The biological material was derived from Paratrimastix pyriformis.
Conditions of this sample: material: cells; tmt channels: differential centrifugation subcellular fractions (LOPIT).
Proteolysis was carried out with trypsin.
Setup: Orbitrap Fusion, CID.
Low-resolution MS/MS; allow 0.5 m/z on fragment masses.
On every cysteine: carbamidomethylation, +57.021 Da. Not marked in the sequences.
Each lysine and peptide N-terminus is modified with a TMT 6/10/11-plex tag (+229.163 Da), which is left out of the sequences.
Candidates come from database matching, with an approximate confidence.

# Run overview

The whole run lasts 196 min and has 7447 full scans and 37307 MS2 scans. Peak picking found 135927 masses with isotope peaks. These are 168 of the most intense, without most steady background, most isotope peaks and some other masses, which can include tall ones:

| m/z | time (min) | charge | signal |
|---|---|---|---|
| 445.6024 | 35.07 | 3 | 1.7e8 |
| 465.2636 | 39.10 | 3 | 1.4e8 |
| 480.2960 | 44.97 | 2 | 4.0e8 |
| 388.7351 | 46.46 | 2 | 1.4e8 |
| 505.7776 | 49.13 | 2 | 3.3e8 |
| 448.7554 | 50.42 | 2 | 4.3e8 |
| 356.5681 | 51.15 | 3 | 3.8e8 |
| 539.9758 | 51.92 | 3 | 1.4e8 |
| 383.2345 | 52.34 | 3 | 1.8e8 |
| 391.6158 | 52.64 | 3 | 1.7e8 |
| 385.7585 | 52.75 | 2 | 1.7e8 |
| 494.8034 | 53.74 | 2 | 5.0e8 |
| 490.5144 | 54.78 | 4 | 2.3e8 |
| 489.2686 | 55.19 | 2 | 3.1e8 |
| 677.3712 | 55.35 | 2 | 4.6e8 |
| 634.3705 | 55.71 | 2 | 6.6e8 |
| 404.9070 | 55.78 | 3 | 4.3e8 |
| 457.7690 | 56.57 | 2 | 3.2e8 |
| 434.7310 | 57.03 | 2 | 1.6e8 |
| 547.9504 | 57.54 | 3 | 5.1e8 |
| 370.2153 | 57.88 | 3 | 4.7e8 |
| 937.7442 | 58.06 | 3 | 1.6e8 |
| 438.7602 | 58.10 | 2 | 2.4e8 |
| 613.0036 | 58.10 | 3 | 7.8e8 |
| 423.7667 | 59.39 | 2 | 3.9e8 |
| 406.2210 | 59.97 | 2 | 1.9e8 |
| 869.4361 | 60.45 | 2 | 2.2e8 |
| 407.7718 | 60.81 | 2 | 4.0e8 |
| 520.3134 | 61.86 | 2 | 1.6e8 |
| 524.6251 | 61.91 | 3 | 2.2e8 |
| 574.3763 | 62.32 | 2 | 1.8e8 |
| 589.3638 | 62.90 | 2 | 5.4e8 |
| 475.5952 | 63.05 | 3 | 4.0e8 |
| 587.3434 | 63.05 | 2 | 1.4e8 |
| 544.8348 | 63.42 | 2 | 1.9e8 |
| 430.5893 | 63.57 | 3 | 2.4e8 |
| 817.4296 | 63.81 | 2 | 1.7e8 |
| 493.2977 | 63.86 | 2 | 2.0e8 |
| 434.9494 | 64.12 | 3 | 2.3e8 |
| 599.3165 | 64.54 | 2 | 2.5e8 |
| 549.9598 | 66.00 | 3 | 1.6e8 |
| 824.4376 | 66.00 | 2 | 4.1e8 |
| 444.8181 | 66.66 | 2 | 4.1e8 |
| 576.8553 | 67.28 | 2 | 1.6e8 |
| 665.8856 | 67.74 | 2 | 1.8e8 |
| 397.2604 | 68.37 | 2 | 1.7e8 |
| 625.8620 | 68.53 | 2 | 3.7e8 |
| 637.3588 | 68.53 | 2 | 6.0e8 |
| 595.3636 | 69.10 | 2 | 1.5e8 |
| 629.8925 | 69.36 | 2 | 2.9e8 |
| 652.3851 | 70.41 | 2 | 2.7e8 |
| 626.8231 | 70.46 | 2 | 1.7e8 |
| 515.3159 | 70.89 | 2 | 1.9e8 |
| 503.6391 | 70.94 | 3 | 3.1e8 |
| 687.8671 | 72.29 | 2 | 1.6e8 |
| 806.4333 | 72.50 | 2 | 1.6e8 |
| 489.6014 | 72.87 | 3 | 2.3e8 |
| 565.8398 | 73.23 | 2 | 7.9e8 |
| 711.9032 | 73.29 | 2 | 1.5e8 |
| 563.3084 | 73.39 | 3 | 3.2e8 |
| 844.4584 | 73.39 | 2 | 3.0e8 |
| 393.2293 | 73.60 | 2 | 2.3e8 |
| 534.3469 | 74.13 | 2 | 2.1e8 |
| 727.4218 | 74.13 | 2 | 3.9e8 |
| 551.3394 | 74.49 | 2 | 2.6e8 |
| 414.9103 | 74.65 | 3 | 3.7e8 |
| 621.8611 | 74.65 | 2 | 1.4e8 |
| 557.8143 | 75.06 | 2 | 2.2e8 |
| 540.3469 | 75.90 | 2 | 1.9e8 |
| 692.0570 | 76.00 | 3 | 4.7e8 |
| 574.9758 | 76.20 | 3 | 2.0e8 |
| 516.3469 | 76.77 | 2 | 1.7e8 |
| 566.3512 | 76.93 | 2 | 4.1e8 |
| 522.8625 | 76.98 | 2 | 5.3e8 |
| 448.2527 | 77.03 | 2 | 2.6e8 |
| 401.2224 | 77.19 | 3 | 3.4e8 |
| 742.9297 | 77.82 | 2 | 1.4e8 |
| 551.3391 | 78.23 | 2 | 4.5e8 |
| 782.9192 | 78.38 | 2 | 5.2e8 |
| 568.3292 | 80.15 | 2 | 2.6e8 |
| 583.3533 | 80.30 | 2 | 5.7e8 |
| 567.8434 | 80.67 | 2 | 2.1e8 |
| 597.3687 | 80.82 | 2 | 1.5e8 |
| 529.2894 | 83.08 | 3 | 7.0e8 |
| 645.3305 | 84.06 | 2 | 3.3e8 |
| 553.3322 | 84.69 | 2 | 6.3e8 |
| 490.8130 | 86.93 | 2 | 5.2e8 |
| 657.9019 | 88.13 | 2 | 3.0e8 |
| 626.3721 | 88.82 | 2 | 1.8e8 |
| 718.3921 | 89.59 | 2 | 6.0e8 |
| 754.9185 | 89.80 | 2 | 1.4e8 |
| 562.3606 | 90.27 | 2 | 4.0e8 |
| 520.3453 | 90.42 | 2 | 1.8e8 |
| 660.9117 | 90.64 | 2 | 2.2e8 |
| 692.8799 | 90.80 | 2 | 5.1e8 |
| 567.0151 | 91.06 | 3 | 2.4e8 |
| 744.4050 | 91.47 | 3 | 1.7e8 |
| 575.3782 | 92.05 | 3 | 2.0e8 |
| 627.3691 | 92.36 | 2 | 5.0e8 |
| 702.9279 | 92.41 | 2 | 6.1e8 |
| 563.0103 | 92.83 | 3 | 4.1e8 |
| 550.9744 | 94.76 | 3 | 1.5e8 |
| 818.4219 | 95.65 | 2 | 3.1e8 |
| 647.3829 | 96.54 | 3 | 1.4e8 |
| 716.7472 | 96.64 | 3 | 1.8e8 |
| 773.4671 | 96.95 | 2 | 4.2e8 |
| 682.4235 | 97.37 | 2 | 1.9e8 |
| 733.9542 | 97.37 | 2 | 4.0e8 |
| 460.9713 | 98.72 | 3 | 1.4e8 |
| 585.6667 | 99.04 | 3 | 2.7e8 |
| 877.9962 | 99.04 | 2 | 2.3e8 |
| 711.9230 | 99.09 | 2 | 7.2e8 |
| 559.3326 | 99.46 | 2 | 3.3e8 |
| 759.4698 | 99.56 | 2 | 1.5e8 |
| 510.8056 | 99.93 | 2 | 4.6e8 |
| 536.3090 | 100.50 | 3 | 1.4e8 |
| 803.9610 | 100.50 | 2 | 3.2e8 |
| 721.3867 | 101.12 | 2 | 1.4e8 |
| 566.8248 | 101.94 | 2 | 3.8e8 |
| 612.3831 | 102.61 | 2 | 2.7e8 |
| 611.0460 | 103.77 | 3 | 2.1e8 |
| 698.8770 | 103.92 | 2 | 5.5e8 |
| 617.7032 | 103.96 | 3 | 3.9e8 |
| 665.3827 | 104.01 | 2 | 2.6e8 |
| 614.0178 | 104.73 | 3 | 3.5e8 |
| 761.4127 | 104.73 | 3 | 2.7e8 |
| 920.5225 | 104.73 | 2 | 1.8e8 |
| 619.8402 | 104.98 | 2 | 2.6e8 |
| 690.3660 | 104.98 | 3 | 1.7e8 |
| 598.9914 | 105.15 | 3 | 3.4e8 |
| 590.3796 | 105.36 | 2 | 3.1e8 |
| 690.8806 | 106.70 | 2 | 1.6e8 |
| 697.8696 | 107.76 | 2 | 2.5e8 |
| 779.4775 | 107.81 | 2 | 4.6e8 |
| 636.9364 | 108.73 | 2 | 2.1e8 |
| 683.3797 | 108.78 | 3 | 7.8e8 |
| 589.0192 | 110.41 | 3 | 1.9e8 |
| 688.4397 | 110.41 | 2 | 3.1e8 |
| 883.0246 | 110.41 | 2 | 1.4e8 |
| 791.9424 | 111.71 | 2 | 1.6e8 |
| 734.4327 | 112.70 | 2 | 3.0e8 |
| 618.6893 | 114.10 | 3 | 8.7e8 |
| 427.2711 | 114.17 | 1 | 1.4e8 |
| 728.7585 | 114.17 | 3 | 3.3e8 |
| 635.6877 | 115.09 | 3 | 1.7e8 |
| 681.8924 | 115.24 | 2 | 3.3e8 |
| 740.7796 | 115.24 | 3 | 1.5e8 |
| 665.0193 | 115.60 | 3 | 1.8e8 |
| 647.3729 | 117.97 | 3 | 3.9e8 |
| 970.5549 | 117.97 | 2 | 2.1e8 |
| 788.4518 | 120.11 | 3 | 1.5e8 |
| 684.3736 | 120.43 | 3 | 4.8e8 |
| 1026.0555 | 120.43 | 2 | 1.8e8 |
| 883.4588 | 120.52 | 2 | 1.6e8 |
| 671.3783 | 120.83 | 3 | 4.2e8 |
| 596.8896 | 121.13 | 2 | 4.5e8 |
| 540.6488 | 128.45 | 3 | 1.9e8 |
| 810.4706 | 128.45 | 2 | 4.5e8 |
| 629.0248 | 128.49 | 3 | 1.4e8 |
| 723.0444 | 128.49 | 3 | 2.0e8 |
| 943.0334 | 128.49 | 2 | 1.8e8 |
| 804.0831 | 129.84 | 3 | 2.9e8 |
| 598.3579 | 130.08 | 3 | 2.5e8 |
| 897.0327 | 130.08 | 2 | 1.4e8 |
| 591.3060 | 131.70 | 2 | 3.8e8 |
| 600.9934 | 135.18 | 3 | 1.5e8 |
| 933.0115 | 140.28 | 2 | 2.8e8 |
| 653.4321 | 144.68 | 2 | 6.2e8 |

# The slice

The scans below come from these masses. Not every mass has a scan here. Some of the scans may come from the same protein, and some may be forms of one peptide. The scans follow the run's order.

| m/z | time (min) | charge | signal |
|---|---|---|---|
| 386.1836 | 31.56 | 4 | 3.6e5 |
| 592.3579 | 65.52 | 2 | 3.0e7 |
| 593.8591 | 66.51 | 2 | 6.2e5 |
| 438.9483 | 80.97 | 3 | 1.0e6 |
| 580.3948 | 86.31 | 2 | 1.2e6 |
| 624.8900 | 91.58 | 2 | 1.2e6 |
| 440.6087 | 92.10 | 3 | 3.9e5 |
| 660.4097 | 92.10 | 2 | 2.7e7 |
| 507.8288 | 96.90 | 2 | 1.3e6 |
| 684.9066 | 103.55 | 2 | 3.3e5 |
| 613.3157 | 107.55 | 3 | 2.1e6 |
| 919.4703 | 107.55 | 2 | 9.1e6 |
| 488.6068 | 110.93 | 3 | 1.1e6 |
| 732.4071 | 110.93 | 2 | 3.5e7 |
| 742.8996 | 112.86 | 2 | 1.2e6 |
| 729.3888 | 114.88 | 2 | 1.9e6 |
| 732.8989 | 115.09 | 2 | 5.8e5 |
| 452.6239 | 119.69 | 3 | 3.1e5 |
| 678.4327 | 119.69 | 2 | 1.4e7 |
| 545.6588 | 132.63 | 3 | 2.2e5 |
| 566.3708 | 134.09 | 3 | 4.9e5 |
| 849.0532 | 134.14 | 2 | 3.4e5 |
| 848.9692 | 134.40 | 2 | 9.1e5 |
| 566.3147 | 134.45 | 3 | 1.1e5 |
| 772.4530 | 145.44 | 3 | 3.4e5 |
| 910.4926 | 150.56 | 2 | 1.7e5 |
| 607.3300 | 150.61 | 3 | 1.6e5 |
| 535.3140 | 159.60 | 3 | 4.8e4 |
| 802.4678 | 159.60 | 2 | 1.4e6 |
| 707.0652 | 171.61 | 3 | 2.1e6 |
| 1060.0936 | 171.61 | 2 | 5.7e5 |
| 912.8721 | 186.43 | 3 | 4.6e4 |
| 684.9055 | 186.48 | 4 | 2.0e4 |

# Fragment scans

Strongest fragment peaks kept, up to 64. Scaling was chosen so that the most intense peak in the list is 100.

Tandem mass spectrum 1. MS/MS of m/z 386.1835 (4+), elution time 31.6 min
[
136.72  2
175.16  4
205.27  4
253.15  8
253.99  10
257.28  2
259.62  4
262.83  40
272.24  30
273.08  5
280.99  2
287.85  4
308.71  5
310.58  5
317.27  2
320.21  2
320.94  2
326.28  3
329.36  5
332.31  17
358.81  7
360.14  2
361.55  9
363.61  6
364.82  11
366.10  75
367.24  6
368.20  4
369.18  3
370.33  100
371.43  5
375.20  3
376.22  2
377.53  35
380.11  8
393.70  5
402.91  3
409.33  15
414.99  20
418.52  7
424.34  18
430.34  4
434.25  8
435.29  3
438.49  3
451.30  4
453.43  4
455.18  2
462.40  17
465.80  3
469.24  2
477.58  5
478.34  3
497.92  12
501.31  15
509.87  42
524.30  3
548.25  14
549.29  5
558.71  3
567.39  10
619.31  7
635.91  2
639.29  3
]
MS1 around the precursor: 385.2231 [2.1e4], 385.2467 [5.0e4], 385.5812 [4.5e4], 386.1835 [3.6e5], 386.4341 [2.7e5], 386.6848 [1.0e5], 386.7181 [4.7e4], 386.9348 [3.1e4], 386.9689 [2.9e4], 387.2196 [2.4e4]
Matched peaks: y1 175.16 | y2 272.24 | y3 409.33 | y4 524.30 | y4++ 262.83 | y5 639.29 | y7++ 462.40 | y8++ 497.92 | y8+++ 332.31 | y9+++ 370.33 | b1 377.53 | b2 434.25 | b3 548.25 | b4 619.31 | b7++ 509.87 | b8++ 567.39 | b9+++ 424.34 | b2 iso1 435.29 | b3 iso1 549.29
Potential peptides:
1. FGNAM[Oxidation]HDDHPR (high, 99%)

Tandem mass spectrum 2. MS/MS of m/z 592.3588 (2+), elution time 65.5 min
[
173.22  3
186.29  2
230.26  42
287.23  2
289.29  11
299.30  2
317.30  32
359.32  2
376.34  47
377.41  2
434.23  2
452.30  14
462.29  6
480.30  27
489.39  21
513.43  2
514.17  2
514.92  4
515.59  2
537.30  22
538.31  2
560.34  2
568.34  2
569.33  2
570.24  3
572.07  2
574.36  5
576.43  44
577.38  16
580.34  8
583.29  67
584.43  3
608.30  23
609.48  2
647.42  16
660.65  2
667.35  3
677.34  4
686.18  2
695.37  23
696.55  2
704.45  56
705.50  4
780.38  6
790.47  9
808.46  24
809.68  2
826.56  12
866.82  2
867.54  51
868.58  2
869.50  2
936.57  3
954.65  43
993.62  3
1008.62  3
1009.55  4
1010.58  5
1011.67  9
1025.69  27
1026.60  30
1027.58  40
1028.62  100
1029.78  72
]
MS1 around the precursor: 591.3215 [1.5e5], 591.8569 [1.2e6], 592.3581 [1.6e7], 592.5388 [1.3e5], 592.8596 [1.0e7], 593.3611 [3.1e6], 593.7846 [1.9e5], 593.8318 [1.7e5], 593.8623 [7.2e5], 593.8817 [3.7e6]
Matched peaks: y1 376.34 | y2 489.39 | y3 576.43 | y4 647.42 | y5 704.45 | y6 867.54 | y6++ 434.23 | b1 317.30 | b2 480.30 | b3 537.30 | b4 608.30 | b5 695.37 | b6 808.46 | b2-H2O 462.29 | b5-H2O 677.34 | b6-H2O 790.47 | a1 289.29 | a2 452.30 | a4 580.34 | a5 667.35 | a6 780.38 | precursor-H2O++ 583.29 | y1 iso1 377.41 | b3 iso1 538.31 | y3 iso1 577.38 | b4 iso1 609.48 | b5 iso1 696.55 | y5 iso1 705.50 | y6 iso1 868.58
Potential peptides:
1. SYGASLK (high, 99%)

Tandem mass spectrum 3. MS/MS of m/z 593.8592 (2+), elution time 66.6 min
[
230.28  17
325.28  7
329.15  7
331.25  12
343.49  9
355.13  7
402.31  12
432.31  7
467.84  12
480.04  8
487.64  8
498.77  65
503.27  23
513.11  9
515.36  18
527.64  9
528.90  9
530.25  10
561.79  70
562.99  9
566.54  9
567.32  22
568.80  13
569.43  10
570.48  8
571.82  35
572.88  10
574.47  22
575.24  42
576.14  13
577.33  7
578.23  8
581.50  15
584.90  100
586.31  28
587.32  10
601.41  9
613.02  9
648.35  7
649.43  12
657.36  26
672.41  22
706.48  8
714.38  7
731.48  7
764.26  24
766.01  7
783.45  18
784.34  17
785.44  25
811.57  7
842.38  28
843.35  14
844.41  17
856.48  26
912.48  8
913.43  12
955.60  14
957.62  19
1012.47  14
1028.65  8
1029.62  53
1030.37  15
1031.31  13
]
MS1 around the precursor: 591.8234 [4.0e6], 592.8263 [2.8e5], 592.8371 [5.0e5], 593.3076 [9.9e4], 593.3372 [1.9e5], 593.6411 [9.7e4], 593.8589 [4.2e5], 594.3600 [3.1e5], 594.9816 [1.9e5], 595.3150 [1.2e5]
Matched peaks: y5 530.25 | y6 601.41 | y7 672.41 | y8 785.44 | y9 856.48 | b1 331.25 | b2 402.31 | b3 515.36 | b4 586.31 | b5 657.36 | b6 714.38 | b7 842.38 | b8 955.60 | b9 1012.47 | precursor-H2O++ 584.90 | b4 iso1 587.32 | b7 iso1 843.35
Potential peptides:
1. TALAAGQLGR (high, 99%)

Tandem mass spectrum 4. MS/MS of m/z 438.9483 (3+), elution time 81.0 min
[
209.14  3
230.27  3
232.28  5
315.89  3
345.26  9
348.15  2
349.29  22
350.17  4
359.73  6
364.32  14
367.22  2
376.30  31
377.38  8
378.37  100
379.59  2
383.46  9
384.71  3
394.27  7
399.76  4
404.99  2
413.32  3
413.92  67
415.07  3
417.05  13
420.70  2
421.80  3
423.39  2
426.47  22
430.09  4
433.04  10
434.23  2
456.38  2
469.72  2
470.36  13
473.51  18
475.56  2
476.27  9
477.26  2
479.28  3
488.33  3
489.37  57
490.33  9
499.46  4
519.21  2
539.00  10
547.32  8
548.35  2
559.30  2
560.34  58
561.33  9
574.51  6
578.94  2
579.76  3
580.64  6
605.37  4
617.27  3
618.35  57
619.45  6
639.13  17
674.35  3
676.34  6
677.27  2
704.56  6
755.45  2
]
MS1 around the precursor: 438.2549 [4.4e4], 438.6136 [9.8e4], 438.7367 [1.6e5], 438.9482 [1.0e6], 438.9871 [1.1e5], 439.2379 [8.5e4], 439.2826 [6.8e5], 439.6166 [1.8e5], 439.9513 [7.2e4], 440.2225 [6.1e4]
Matched peaks: y1 376.30 | y2 489.37 | y3 560.34 | y5++ 384.71 | b3 547.32 | b4 618.35 | b5 755.45 | b5++ 378.37 | b6++ 413.92 | y4++ or a1 349.29 | y2 iso1 490.33 | b3 iso1 548.35 | y3 iso1 561.33 | b4 iso1 619.45
Potential peptides:
1. FGIAHALK (high, 99%)

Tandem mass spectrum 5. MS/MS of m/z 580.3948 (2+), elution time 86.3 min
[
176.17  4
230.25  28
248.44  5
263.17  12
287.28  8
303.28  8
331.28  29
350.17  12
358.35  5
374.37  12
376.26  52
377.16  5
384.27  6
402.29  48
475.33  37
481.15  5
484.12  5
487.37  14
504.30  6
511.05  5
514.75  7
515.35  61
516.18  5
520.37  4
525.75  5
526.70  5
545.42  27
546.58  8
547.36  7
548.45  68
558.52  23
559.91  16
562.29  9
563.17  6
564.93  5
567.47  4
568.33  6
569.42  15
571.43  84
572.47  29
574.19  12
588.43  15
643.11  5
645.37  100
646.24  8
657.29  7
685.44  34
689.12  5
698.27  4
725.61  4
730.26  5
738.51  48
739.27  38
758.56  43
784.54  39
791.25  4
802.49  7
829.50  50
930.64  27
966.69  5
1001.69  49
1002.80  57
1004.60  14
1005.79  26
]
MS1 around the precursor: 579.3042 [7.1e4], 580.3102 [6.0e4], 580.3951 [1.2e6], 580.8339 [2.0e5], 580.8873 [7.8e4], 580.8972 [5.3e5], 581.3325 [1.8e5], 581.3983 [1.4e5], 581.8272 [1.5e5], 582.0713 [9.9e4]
Matched peaks: y1 376.26 | y2 475.33 | y3 588.43 | y4 645.37 | y5 758.56 | y6 829.50 | b1 331.28 | b2 402.29 | b3 515.35 | b5 685.44 | b6 784.54 | y1-H2O 358.35 | b2-H2O 384.27 | a1 303.28 | a2 374.37 | a3 487.37 | precursor-H2O++ 571.43 | y1 iso1 377.16 | b3 iso1 516.18 | y4 iso1 646.24
Potential peptides:
1. TAIGLVK (high, 99%)

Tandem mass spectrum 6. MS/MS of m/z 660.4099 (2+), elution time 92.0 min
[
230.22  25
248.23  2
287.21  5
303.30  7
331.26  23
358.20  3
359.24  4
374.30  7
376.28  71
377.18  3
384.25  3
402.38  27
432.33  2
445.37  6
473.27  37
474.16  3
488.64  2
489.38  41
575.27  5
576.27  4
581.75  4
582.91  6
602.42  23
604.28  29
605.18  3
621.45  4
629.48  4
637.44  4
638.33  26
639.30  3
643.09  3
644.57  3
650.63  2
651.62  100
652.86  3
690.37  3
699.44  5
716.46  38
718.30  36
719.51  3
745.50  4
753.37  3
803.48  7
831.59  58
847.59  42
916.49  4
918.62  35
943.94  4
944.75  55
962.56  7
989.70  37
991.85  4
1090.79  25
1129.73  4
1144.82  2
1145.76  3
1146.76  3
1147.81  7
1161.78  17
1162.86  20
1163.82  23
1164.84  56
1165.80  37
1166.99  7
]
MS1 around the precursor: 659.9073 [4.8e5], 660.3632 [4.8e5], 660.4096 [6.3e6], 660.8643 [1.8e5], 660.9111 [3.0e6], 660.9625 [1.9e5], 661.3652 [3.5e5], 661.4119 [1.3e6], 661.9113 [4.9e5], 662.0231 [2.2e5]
Matched peaks: y1 376.28 | y2 489.38 | y3 602.42 | y4 716.46 | y5 847.59 | y6 918.62 | y7 989.70 | b1 331.26 | b2 402.38 | b3 473.27 | b4 604.28 | b5 718.30 | b6 831.59 | y1-H2O 358.20 | y4-NH3 699.44 | b2-H2O 384.25 | a1 303.30 | a2 374.30 | a3 445.37 | a5 690.37 | a6 803.48 | precursor-H2O++ 651.62 | y1 iso1 377.18 | b3 iso1 474.16 | b4 iso1 605.18
Potential peptides:
1. TAAMNLIK (high, 99%)

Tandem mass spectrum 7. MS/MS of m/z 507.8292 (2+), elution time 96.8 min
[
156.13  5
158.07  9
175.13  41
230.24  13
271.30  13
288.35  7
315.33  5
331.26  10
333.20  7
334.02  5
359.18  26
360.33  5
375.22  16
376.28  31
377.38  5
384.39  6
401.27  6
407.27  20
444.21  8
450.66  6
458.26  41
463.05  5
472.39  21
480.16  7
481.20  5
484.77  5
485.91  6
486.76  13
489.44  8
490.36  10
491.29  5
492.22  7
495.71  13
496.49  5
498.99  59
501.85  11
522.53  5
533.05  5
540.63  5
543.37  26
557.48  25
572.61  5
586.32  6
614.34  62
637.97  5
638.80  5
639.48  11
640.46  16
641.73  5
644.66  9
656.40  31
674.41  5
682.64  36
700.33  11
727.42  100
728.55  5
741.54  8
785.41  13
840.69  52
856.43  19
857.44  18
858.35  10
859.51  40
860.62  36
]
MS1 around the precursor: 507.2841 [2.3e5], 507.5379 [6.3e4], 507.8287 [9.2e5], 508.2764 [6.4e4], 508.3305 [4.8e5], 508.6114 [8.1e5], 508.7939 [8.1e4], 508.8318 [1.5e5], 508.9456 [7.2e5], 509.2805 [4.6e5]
Matched peaks: y1 175.13 | y2 288.35 | y3 401.27 | y4 472.39 | b3 543.37 | b4 614.34 | b5 727.42 | b6 840.69 | y1-NH3 158.07 | precursor-H2O++ 498.99 | b5 iso1 728.55
Potential peptides:
1. ALEAILR (low, 45%)
2. EALLALR (very low, 10%)

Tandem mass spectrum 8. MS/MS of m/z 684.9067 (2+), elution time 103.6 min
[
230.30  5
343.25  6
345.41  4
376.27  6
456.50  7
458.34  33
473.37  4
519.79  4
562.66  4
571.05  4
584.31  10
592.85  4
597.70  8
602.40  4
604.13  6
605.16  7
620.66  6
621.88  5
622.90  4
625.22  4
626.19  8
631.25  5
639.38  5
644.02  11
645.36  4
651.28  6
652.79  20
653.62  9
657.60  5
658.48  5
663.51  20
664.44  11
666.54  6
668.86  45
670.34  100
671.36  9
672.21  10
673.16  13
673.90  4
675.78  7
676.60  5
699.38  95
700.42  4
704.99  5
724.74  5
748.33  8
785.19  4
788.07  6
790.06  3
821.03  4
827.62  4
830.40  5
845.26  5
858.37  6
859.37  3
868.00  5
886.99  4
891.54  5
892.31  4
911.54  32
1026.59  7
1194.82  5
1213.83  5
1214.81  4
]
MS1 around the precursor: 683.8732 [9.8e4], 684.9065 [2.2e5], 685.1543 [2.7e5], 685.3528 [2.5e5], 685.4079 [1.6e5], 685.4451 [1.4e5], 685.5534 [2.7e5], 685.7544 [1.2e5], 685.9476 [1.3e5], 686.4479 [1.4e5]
Matched peaks: y4 458.34 | y6 670.34 | y9 1026.59 | b1 343.25 | b2 456.50 | b3 584.31 | b4 699.38 | b6 911.54 | b9 1194.82 | y6 iso1 671.36 | b4 iso1 700.42
Potential peptides:
1. LLQDPDLAVR (high, 99%)

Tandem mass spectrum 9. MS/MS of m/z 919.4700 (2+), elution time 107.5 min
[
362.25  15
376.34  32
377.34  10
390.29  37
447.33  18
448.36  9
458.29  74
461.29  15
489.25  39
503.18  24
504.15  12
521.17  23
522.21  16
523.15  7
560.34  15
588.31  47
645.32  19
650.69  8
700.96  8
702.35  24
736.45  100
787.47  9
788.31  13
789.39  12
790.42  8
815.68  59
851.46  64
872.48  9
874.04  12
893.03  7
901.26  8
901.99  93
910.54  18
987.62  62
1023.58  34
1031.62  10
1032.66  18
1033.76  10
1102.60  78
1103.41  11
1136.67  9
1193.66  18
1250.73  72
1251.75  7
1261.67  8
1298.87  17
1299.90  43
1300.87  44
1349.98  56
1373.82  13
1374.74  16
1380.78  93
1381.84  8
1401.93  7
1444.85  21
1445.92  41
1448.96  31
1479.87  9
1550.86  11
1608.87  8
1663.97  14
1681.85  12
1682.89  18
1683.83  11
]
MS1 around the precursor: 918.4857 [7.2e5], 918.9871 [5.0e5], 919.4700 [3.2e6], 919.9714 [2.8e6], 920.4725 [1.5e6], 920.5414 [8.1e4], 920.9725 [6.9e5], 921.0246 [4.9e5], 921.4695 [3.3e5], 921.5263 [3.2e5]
Matched peaks: y4 458.29 | y6 736.45 | y7 851.46 | y9 1023.58 | y10 1136.67 | y11 1193.66 | y12 1250.73 | y13 1349.98 | y14 1448.96 | b1 390.29 | b2 489.25 | b3 588.31 | b4 645.32 | b5 702.35 | b6 815.68 | b7 872.48 | b8 987.62 | b9 1102.60 | b11 1380.78 | b12 1479.87 | b13 1550.86 | b14 1663.97 | a1 362.25 | a2 461.29 | a3 560.34 | a6 787.47 | precursor-H2O++ 910.54 | b9 iso1 1103.41 | y12 iso1 1251.75 | b11 iso1 1381.84
Potential peptides:
1. CVVGGIGDDYDVAIR (high, 99%)

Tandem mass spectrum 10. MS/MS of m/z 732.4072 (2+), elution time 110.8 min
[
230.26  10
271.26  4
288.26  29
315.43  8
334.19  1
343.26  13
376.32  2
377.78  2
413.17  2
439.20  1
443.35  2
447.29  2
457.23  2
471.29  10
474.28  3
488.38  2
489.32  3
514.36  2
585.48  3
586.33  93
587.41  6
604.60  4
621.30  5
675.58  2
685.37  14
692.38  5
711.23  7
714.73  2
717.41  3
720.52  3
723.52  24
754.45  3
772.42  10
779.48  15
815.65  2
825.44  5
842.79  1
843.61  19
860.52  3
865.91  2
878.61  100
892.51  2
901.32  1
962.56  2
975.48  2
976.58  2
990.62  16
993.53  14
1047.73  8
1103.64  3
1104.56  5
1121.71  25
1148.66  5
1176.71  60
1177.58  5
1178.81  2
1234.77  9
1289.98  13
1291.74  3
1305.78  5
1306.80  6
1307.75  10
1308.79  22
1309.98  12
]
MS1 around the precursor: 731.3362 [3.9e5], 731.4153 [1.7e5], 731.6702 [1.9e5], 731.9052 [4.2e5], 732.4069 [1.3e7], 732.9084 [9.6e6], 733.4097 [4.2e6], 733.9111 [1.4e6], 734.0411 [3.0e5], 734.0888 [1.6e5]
Matched peaks: y2 288.26 | y4 474.28 | y5 621.30 | y6 692.38 | y7 779.48 | y8 878.61 | y9 993.53 | y10 1121.71 | b1 343.26 | b2 471.29 | b3 586.33 | b4 685.37 | b5 772.42 | b6 843.61 | b7 990.62 | b8 1047.73 | b9 1176.71 | b10 1289.98 | y2-NH3 271.26 | y4-NH3 457.23 | y8-H2O 860.52 | y9-H2O 975.48 | y10-H2O 1103.64 | y10-NH3 1104.56 | b5-H2O 754.45 | b6-H2O 825.44 | a1 315.43 | a9 1148.66 | precursor-H2O++ 723.52 | b3 iso1 587.41 | b9 iso1 1177.58
Potential peptides:
1. LQDVSAFGELR (high, 99%)

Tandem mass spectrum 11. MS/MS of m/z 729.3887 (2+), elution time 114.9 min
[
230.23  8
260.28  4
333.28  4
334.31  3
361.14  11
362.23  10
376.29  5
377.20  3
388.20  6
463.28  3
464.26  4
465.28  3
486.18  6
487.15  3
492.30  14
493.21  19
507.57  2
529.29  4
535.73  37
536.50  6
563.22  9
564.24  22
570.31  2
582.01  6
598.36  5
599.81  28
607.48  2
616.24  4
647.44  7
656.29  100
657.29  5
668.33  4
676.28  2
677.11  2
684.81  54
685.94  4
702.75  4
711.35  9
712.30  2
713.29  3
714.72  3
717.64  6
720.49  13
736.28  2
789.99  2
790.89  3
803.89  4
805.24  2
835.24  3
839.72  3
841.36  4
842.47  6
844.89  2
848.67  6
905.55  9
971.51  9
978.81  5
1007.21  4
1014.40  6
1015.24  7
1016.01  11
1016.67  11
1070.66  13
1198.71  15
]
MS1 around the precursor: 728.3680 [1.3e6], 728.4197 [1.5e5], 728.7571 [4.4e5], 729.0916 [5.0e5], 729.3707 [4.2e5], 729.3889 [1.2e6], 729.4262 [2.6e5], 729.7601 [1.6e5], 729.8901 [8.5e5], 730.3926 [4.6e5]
Matched peaks: y3 260.28 | y4 388.20 | y6 616.24 | b3 529.29 | b6 842.47 | b7 971.51 | b8 1070.66 | b9 1198.71 | precursor-H2O++ 720.49
Potential peptides:
1. LDAPSEEVQLGA (fairly high, 90%)

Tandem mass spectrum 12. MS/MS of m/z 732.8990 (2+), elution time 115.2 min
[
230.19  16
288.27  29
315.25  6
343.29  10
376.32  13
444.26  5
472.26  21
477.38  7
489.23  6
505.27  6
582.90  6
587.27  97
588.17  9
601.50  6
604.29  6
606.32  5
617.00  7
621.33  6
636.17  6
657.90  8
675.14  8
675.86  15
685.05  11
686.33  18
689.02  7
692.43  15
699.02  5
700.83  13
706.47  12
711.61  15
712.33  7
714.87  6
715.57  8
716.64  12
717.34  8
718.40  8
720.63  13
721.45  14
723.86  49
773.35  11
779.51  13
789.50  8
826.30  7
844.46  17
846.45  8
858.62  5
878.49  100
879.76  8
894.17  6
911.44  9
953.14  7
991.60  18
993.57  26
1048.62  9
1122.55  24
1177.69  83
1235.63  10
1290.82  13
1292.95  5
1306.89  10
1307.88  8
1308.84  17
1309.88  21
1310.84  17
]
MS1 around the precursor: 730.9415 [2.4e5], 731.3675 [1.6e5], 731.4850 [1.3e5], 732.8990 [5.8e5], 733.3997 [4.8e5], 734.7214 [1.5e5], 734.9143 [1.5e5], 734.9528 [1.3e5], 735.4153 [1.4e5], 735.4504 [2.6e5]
Relative to scan 10, this peptide measures about 0.98 Da heavier. The peaks in common include scan 10's b1, y2, y5, y6, y7, y8 and y9.
Matched peaks: y2 288.27 | y5 621.33 | y6 692.43 | y7 779.51 | y8 878.49 | y9 993.57 | y10 1122.55 | b1 343.29 | b2 472.26 | b3 587.27 | b4 686.33 | b5 773.35 | b6 844.46 | b7 991.60 | b8 1048.62 | b9 1177.69 | b10 1290.82 | y5-NH3 604.29 | a1 315.25 | a2 444.26 | precursor-H2O++ 723.86 | b3 iso1 588.17
Potential peptides:
1. LQ[Deamidated]DVSAFGELR (high, 99%)

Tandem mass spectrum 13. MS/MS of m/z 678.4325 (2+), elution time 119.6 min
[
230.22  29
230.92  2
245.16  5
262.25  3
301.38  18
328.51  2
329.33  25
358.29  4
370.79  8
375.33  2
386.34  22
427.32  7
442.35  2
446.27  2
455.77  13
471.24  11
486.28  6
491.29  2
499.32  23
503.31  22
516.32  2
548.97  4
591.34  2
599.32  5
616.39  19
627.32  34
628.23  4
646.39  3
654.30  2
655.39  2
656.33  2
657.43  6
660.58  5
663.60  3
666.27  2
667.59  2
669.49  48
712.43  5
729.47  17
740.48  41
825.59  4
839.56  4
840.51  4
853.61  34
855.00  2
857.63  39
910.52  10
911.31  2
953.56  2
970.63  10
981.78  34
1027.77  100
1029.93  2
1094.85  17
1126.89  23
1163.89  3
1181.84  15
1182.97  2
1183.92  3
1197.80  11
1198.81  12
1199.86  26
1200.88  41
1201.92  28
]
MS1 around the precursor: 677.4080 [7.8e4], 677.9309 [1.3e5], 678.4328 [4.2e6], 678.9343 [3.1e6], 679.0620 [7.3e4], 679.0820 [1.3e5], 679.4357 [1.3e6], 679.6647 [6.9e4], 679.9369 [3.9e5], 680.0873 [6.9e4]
Matched peaks: y2 262.25 | y3 375.33 | y4 446.27 | y5 503.31 | y6 616.39 | y7 729.47 | y8 857.63 | y9 970.63 | y10 1027.77 | b1 329.33 | b2 386.34 | b3 499.32 | b4 627.32 | b5 740.48 | b6 853.61 | b7 910.52 | b8 981.78 | b9 1094.85 | b10 1181.84 | y2-NH3 245.16 | y5-NH3 486.28 | y8-H2O 839.56 | y8-NH3 840.51 | b10-H2O 1163.89 | a1 301.38 | a3 471.24 | a6 825.59 | precursor-H2O++ 669.49 | b4 iso1 628.23 | b10 iso1 1182.97
Potential peptides:
1. VGIQLIGAISR (high, 99%)

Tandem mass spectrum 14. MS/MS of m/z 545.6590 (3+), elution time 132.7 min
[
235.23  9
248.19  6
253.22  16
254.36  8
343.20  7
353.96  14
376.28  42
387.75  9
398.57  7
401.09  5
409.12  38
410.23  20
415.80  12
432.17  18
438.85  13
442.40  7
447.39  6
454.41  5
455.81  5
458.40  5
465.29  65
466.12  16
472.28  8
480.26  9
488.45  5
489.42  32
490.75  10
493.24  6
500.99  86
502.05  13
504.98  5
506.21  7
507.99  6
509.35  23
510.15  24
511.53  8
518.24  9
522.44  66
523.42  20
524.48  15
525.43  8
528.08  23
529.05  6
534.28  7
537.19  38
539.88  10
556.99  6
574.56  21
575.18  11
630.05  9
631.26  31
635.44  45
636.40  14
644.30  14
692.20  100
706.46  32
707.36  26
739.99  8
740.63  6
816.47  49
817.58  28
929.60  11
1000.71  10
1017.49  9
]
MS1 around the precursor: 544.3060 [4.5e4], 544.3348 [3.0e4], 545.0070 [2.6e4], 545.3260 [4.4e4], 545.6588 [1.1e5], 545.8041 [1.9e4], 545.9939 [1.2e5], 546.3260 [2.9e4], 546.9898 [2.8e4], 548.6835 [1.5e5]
Matched peaks: y2 253.22 | y4 522.44 | y5 635.44 | y6 706.46 | y6++ 353.96 | y8++ 438.85 | b2 432.17 | b4 644.30 | b6 816.47 | b7 929.60 | b7++ 465.29 | b8 1000.71 | b8++ 500.99 | b11++ 692.20 | b12++ 740.63 | y2-H2O 235.23 | y3 or b6++ 409.12 | precursor-H2O+++ 539.88 | y4 iso1 523.42 | y5 iso1 636.40 | b6 iso1 817.58
Potential peptides:
1. MALVDGLALLRPH (high, 99%)

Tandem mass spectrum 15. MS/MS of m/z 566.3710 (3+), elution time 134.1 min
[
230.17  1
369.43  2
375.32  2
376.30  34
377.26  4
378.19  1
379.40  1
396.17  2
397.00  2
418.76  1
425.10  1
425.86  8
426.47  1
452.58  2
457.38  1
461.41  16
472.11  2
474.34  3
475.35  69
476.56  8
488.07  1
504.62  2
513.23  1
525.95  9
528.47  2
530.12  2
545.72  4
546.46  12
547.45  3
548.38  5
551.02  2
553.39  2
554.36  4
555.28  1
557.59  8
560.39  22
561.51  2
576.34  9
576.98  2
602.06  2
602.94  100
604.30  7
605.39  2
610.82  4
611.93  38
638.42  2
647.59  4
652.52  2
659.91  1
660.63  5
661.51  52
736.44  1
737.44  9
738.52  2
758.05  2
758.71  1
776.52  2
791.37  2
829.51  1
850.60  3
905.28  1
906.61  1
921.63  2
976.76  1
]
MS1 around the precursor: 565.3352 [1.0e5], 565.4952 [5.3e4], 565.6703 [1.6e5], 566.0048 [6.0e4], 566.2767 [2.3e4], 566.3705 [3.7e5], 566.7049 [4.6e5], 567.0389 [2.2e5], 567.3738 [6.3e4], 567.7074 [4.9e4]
Matched peaks: y1 376.30 | y2 475.35 | y3 546.46 | b4 638.42 | b5 737.44 | b6 850.60 | b6++ 425.86 | b7++ 461.41 | b8++ 525.95 | b9++ 576.34 | b10++ 611.93 | b11++ 661.51 | y3-H2O 528.47 | b10-H2O++ 602.94 | b11-H2O++ 652.52 | precursor-H2O+++ 560.39 | y1 iso1 377.26 | y3 iso1 547.45 | b5 iso1 738.52
Potential peptides:
1. VVPIVLAETAVK (high, 99%)

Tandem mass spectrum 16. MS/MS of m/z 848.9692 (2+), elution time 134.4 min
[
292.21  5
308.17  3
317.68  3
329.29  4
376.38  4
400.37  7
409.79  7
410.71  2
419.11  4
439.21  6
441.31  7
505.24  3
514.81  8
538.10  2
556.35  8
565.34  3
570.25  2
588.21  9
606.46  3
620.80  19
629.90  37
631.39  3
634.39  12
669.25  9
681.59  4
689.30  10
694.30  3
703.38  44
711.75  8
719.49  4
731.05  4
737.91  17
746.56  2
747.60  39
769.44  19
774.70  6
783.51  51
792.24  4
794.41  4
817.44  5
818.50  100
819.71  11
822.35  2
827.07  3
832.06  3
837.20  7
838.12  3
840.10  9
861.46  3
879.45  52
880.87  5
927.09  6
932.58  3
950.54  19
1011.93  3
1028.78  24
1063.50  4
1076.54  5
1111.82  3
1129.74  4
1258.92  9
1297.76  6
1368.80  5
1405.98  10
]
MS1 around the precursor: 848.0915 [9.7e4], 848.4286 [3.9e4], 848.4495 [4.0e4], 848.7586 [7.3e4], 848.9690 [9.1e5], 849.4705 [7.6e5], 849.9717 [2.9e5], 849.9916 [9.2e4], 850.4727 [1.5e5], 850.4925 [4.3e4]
Matched peaks: y2 292.21 | y3 439.21 | y5 669.25 | y7 879.45 | y8 950.54 | y9 1063.50 | y11 1297.76 | y12 1368.80 | b1 329.29 | b2 400.37 | b4 634.39 | b5 747.60 | b6 818.50 | b8 1028.78 | b8++ 514.81 | b9 1129.74 | b10 1258.92 | b10++ 629.90 | b11 1405.98 | b11++ 703.38 | b12++ 783.51 | y7-H2O 861.46 | y8-H2O 932.58 | b9-H2O 1111.82 | a4 606.46 | a5 719.49 | precursor-H2O++ 840.10
Potential peptides:
1. VAPHLAPITEFCL (high, 99%)

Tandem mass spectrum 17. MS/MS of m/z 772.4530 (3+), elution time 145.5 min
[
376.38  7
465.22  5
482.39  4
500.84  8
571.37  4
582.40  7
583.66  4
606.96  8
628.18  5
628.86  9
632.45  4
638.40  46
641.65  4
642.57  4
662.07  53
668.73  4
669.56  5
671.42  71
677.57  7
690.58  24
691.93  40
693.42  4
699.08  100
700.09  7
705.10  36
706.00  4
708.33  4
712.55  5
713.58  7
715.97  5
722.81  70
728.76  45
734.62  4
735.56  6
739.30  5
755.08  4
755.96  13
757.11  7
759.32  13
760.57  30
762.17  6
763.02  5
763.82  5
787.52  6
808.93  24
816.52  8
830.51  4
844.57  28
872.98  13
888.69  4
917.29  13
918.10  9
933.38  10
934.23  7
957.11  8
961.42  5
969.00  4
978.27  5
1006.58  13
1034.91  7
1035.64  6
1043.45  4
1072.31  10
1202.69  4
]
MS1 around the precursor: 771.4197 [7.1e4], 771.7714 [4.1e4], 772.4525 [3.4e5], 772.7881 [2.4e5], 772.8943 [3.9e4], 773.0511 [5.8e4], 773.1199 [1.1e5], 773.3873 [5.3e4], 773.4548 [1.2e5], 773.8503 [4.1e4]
Relative to scan 14, this peptide measures about 680.38 Da heavier. The peaks in common include that scan's b6 and b11++. Moved by the same mass: that scan's y2 to 933.38 (y10 here), y4 to 1202.69 (y12 here).
Matched peaks: y6 571.37 | y7 628.18 | y8 699.08 | y10 933.38 | y12 1202.69 | y19+++ 628.86 | b5 759.32 | b6 816.52 | b11++ 691.93 | b13++ 808.93 | b14++ 844.57 | b15++ 872.98 | b17++ 957.11 | b17+++ 638.40 | b18++ 1006.58 | b18+++ 671.42 | b19+++ 705.10 | b20+++ 728.76 | y15+++ or b8++ 500.84 | y8 iso1 700.09 | y10 iso1 934.23
Potential peptides:
1. MALVDGLALLRPHAGPAVTAL (high, 99%)

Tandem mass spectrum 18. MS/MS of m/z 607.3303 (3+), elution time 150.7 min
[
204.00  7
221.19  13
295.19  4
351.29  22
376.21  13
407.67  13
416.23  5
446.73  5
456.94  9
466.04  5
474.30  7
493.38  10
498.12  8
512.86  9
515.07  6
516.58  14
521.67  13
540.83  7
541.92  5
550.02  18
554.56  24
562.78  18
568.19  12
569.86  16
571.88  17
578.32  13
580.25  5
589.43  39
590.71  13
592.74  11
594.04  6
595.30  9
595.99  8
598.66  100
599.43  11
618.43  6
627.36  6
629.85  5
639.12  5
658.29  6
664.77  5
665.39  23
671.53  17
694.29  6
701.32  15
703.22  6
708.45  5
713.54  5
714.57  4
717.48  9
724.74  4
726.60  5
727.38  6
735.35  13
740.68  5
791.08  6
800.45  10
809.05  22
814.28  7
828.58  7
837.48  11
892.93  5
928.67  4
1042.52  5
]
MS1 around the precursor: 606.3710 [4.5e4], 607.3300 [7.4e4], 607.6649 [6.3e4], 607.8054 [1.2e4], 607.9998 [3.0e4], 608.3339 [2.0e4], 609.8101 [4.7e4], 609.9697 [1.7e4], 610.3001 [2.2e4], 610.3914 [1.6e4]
Matched peaks: y2 204.00 | y3 351.29 | y5 550.02 | y6 665.39 | b5 701.32 | b7 928.67 | b8++ 493.38 | b9 1042.52 | b9++ 521.67 | b10++ 578.32 | b12++ 671.53 | b13++ 735.35 | b14++ 809.05 | b15++ 837.48 | b9-H2O++ 512.86 | b15-H2O++ 828.58
Potential peptides:
1. SIATVLNGGLDAQFGQ (fairly high, 90%)

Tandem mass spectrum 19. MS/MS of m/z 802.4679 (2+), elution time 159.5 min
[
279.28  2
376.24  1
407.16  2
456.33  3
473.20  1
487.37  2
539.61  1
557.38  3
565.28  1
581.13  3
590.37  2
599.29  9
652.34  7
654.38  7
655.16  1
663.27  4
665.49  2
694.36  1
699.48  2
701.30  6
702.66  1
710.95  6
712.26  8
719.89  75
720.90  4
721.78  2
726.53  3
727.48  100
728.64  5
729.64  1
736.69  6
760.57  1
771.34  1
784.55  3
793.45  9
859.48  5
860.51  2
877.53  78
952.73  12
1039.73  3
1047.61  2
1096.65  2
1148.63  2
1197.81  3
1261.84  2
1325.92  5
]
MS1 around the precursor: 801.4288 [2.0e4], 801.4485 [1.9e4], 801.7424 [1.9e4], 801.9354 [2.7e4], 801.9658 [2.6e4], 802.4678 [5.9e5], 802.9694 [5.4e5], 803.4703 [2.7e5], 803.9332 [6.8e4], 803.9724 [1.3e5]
Matched peaks: y2 279.28 | y3 407.16 | y6 652.34 | y8 877.53 | y11 1148.63 | y12 1261.84 | b2 456.33 | b3 557.38 | b5 727.48 | b7 952.73 | b8 1039.73 | b10 1197.81 | b11 1325.92 | y8-H2O 859.48 | precursor-H2O++ 793.45 | b5 iso1 728.64
Potential peptides:
1. LLTGIPQSGTQLF (high, 99%)

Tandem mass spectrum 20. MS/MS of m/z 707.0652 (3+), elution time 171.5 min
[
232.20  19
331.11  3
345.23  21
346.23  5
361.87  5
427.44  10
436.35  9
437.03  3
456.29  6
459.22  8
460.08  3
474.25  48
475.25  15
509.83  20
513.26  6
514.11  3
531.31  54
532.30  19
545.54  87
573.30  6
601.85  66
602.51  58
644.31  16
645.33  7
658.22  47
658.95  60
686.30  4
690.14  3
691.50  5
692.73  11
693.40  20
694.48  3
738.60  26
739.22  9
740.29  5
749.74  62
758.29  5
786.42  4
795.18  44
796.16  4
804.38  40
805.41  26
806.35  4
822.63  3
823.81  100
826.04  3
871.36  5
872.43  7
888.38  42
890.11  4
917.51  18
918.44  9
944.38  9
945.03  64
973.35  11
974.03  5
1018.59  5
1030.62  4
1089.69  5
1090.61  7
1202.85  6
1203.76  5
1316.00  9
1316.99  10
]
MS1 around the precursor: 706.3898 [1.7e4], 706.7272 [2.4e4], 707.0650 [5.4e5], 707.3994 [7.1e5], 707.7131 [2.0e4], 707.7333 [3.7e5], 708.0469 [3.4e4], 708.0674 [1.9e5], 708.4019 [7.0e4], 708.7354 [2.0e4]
Matched peaks: y2 232.20 | y3 345.23 | y4 474.25 | y5 531.31 | y6 644.31 | y7 804.38 | y8 917.51 | y9 1030.62 | b6 758.29 | b7++ 436.35 | b8 1018.59 | b8++ 509.83 | b9 1089.69 | b9++ 545.54 | b10 1202.85 | b10++ 601.85 | b11++ 658.22 | b12++ 738.60 | b13++ 795.18 | b14++ 823.81 | b15++ 888.38 | b16++ 945.03 | b17++ 973.35 | y4-H2O 456.29 | y5-H2O 513.26 | b3 or y8++ 459.22 | y4 iso1 475.25 | y5 iso1 532.30 | y6 iso1 645.33 | y7 iso1 805.41 | y8 iso1 918.44 | b10 iso1 1203.76
Potential peptides:
1. ASAPTTLFALLCLGEIGR (high, 99%)

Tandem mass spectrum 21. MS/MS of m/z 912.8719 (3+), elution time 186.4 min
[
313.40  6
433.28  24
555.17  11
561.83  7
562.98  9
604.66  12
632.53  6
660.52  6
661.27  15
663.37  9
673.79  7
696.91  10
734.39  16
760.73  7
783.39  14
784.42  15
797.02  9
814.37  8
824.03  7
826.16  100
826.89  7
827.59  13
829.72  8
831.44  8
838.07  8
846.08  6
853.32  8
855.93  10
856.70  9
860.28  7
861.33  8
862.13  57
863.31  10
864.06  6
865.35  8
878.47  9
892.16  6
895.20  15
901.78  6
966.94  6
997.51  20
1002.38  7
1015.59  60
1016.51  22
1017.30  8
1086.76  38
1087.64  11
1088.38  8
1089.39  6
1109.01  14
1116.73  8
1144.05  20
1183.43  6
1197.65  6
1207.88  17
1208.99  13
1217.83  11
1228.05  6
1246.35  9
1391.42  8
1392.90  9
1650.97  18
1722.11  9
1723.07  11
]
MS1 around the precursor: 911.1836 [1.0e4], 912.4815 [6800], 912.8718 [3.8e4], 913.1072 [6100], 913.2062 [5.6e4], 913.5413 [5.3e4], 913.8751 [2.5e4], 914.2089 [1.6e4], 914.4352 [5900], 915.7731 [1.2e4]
Matched peaks: y2 433.28 | y4 663.37 | y5 734.39 | y8 1015.59 | y9 1086.76 | y10 1217.83 | y11++ 673.79 | y21++ 1197.65 | b5 783.39 | b9 1207.88 | b9++ 604.66 | b11++ 696.91 | b12++ 760.73 | b13 1650.97 | b13++ 826.16 | b14 1722.11 | b14++ 861.33 | b16++ 966.94 | b17++ 1002.38 | b19++ 1088.38 | y8-H2O 997.51 | y8 iso1 1016.51 | y9 iso1 1087.64 | b9 iso1 1208.99 | b14 iso1 1723.07
Potential peptides:
1. LVELVPDLVLAQMAPIAATEGK (high, 99%)

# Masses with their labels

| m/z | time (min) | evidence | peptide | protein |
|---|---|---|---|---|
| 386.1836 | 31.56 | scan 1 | FGNAM[Oxidation]HDDHPR | Cullin-associated NEDD8-dissociated protein 1 (A0ABQ8UUC3) |
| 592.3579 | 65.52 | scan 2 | SYGASLK | Cullin-associated NEDD8-dissociated protein 1 (A0ABQ8UUC3) |
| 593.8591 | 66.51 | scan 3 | TALAAGQLGR | Sfi1 spindle body domain-containing protein (A0ABQ8UW81) |
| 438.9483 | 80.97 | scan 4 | FGIAHALK | Cullin-associated NEDD8-dissociated protein 1 (A0ABQ8UUC3) |
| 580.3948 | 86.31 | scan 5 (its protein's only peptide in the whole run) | TAIGLVK | Cation diffusion facilitator 1 (A0ABQ8UJA6) (rests on one peptide) |
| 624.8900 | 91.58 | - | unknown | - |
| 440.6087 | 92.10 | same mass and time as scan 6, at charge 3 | TAAMNLIK | Cullin-associated NEDD8-dissociated protein 1 (A0ABQ8UUC3) |
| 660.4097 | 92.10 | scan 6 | TAAMNLIK | Cullin-associated NEDD8-dissociated protein 1 (A0ABQ8UUC3) |
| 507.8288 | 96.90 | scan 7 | ALEAILR (only a guess) | - |
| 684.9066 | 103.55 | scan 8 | LLQDPDLAVR | Cullin-associated NEDD8-dissociated protein 1 (A0ABQ8UUC3) |
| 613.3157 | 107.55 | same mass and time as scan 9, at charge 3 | CVVGGIGDDYDVAIR | Cullin-associated NEDD8-dissociated protein 1 (A0ABQ8UUC3) |
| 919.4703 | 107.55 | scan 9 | CVVGGIGDDYDVAIR | Cullin-associated NEDD8-dissociated protein 1 (A0ABQ8UUC3) |
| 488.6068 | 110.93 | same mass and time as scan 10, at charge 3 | LQDVSAFGELR | Cullin-associated NEDD8-dissociated protein 1 (A0ABQ8UUC3) |
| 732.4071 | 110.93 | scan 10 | LQDVSAFGELR | Cullin-associated NEDD8-dissociated protein 1 (A0ABQ8UUC3) |
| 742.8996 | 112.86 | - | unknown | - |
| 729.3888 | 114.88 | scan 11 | LDAPSEEVQLGA | Cullin-associated NEDD8-dissociated protein 1 (A0ABQ8UUC3) |
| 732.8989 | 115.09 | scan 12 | LQ[Deamidated]DVSAFGELR | Cullin-associated NEDD8-dissociated protein 1 (A0ABQ8UUC3) |
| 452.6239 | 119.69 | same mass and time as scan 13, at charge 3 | VGIQLIGAISR | Cullin-associated NEDD8-dissociated protein 1 (A0ABQ8UUC3) |
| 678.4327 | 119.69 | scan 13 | VGIQLIGAISR | Cullin-associated NEDD8-dissociated protein 1 (A0ABQ8UUC3) |
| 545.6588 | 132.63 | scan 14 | MALVDGLALLRPH | Cullin-associated NEDD8-dissociated protein 1 (A0ABQ8UUC3) |
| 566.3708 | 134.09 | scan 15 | VVPIVLAETAVK | Cullin-associated NEDD8-dissociated protein 1 (A0ABQ8UUC3) |
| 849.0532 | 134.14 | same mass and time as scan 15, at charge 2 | VVPIVLAETAVK | Cullin-associated NEDD8-dissociated protein 1 (A0ABQ8UUC3) |
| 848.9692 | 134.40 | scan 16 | VAPHLAPITEFCL | Cullin-associated NEDD8-dissociated protein 1 (A0ABQ8UUC3) |
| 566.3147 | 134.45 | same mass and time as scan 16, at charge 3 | VAPHLAPITEFCL | Cullin-associated NEDD8-dissociated protein 1 (A0ABQ8UUC3) |
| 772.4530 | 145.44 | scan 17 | MALVDGLALLRPHAGPAVTAL | Cullin-associated NEDD8-dissociated protein 1 (A0ABQ8UUC3) |
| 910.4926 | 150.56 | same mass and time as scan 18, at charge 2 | SIATVLNGGLDAQFGQ | Cullin-associated NEDD8-dissociated protein 1 (A0ABQ8UUC3) |
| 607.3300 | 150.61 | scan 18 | SIATVLNGGLDAQFGQ | Cullin-associated NEDD8-dissociated protein 1 (A0ABQ8UUC3) |
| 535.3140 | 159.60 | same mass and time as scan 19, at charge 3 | LLTGIPQSGTQLF | Cullin-associated NEDD8-dissociated protein 1 (A0ABQ8UUC3) |
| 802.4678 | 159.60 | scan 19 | LLTGIPQSGTQLF | Cullin-associated NEDD8-dissociated protein 1 (A0ABQ8UUC3) |
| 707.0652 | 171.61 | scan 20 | ASAPTTLFALLCLGEIGR | Cullin-associated NEDD8-dissociated protein 1 (A0ABQ8UUC3) |
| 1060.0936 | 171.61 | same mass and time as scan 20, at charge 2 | ASAPTTLFALLCLGEIGR | Cullin-associated NEDD8-dissociated protein 1 (A0ABQ8UUC3) |
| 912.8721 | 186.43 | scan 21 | LVELVPDLVLAQMAPIAATEGK | Cullin-associated NEDD8-dissociated protein 1 (A0ABQ8UUC3) |
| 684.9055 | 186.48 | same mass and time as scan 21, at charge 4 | LVELVPDLVLAQMAPIAATEGK | Cullin-associated NEDD8-dissociated protein 1 (A0ABQ8UUC3) |

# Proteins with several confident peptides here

- Scans 1, 2, 4, 6, 8, 9, 10, 11, 12, 13, 14, 15, 16, 17, 18, 19, 20 and 21: 17 peptides of Cullin-associated NEDD8-dissociated protein 1 (PAPYR_1660, A0ABQ8UUC3). These scans cover residues 138-150, 162-172, 230-240, 293-305, 409-429, 443-466, 753-759, 894-922, 929-940, 1054-1061, 1085-1094, 1119-1130, 1179-1193 and 1201-1222 of its 1309 residues.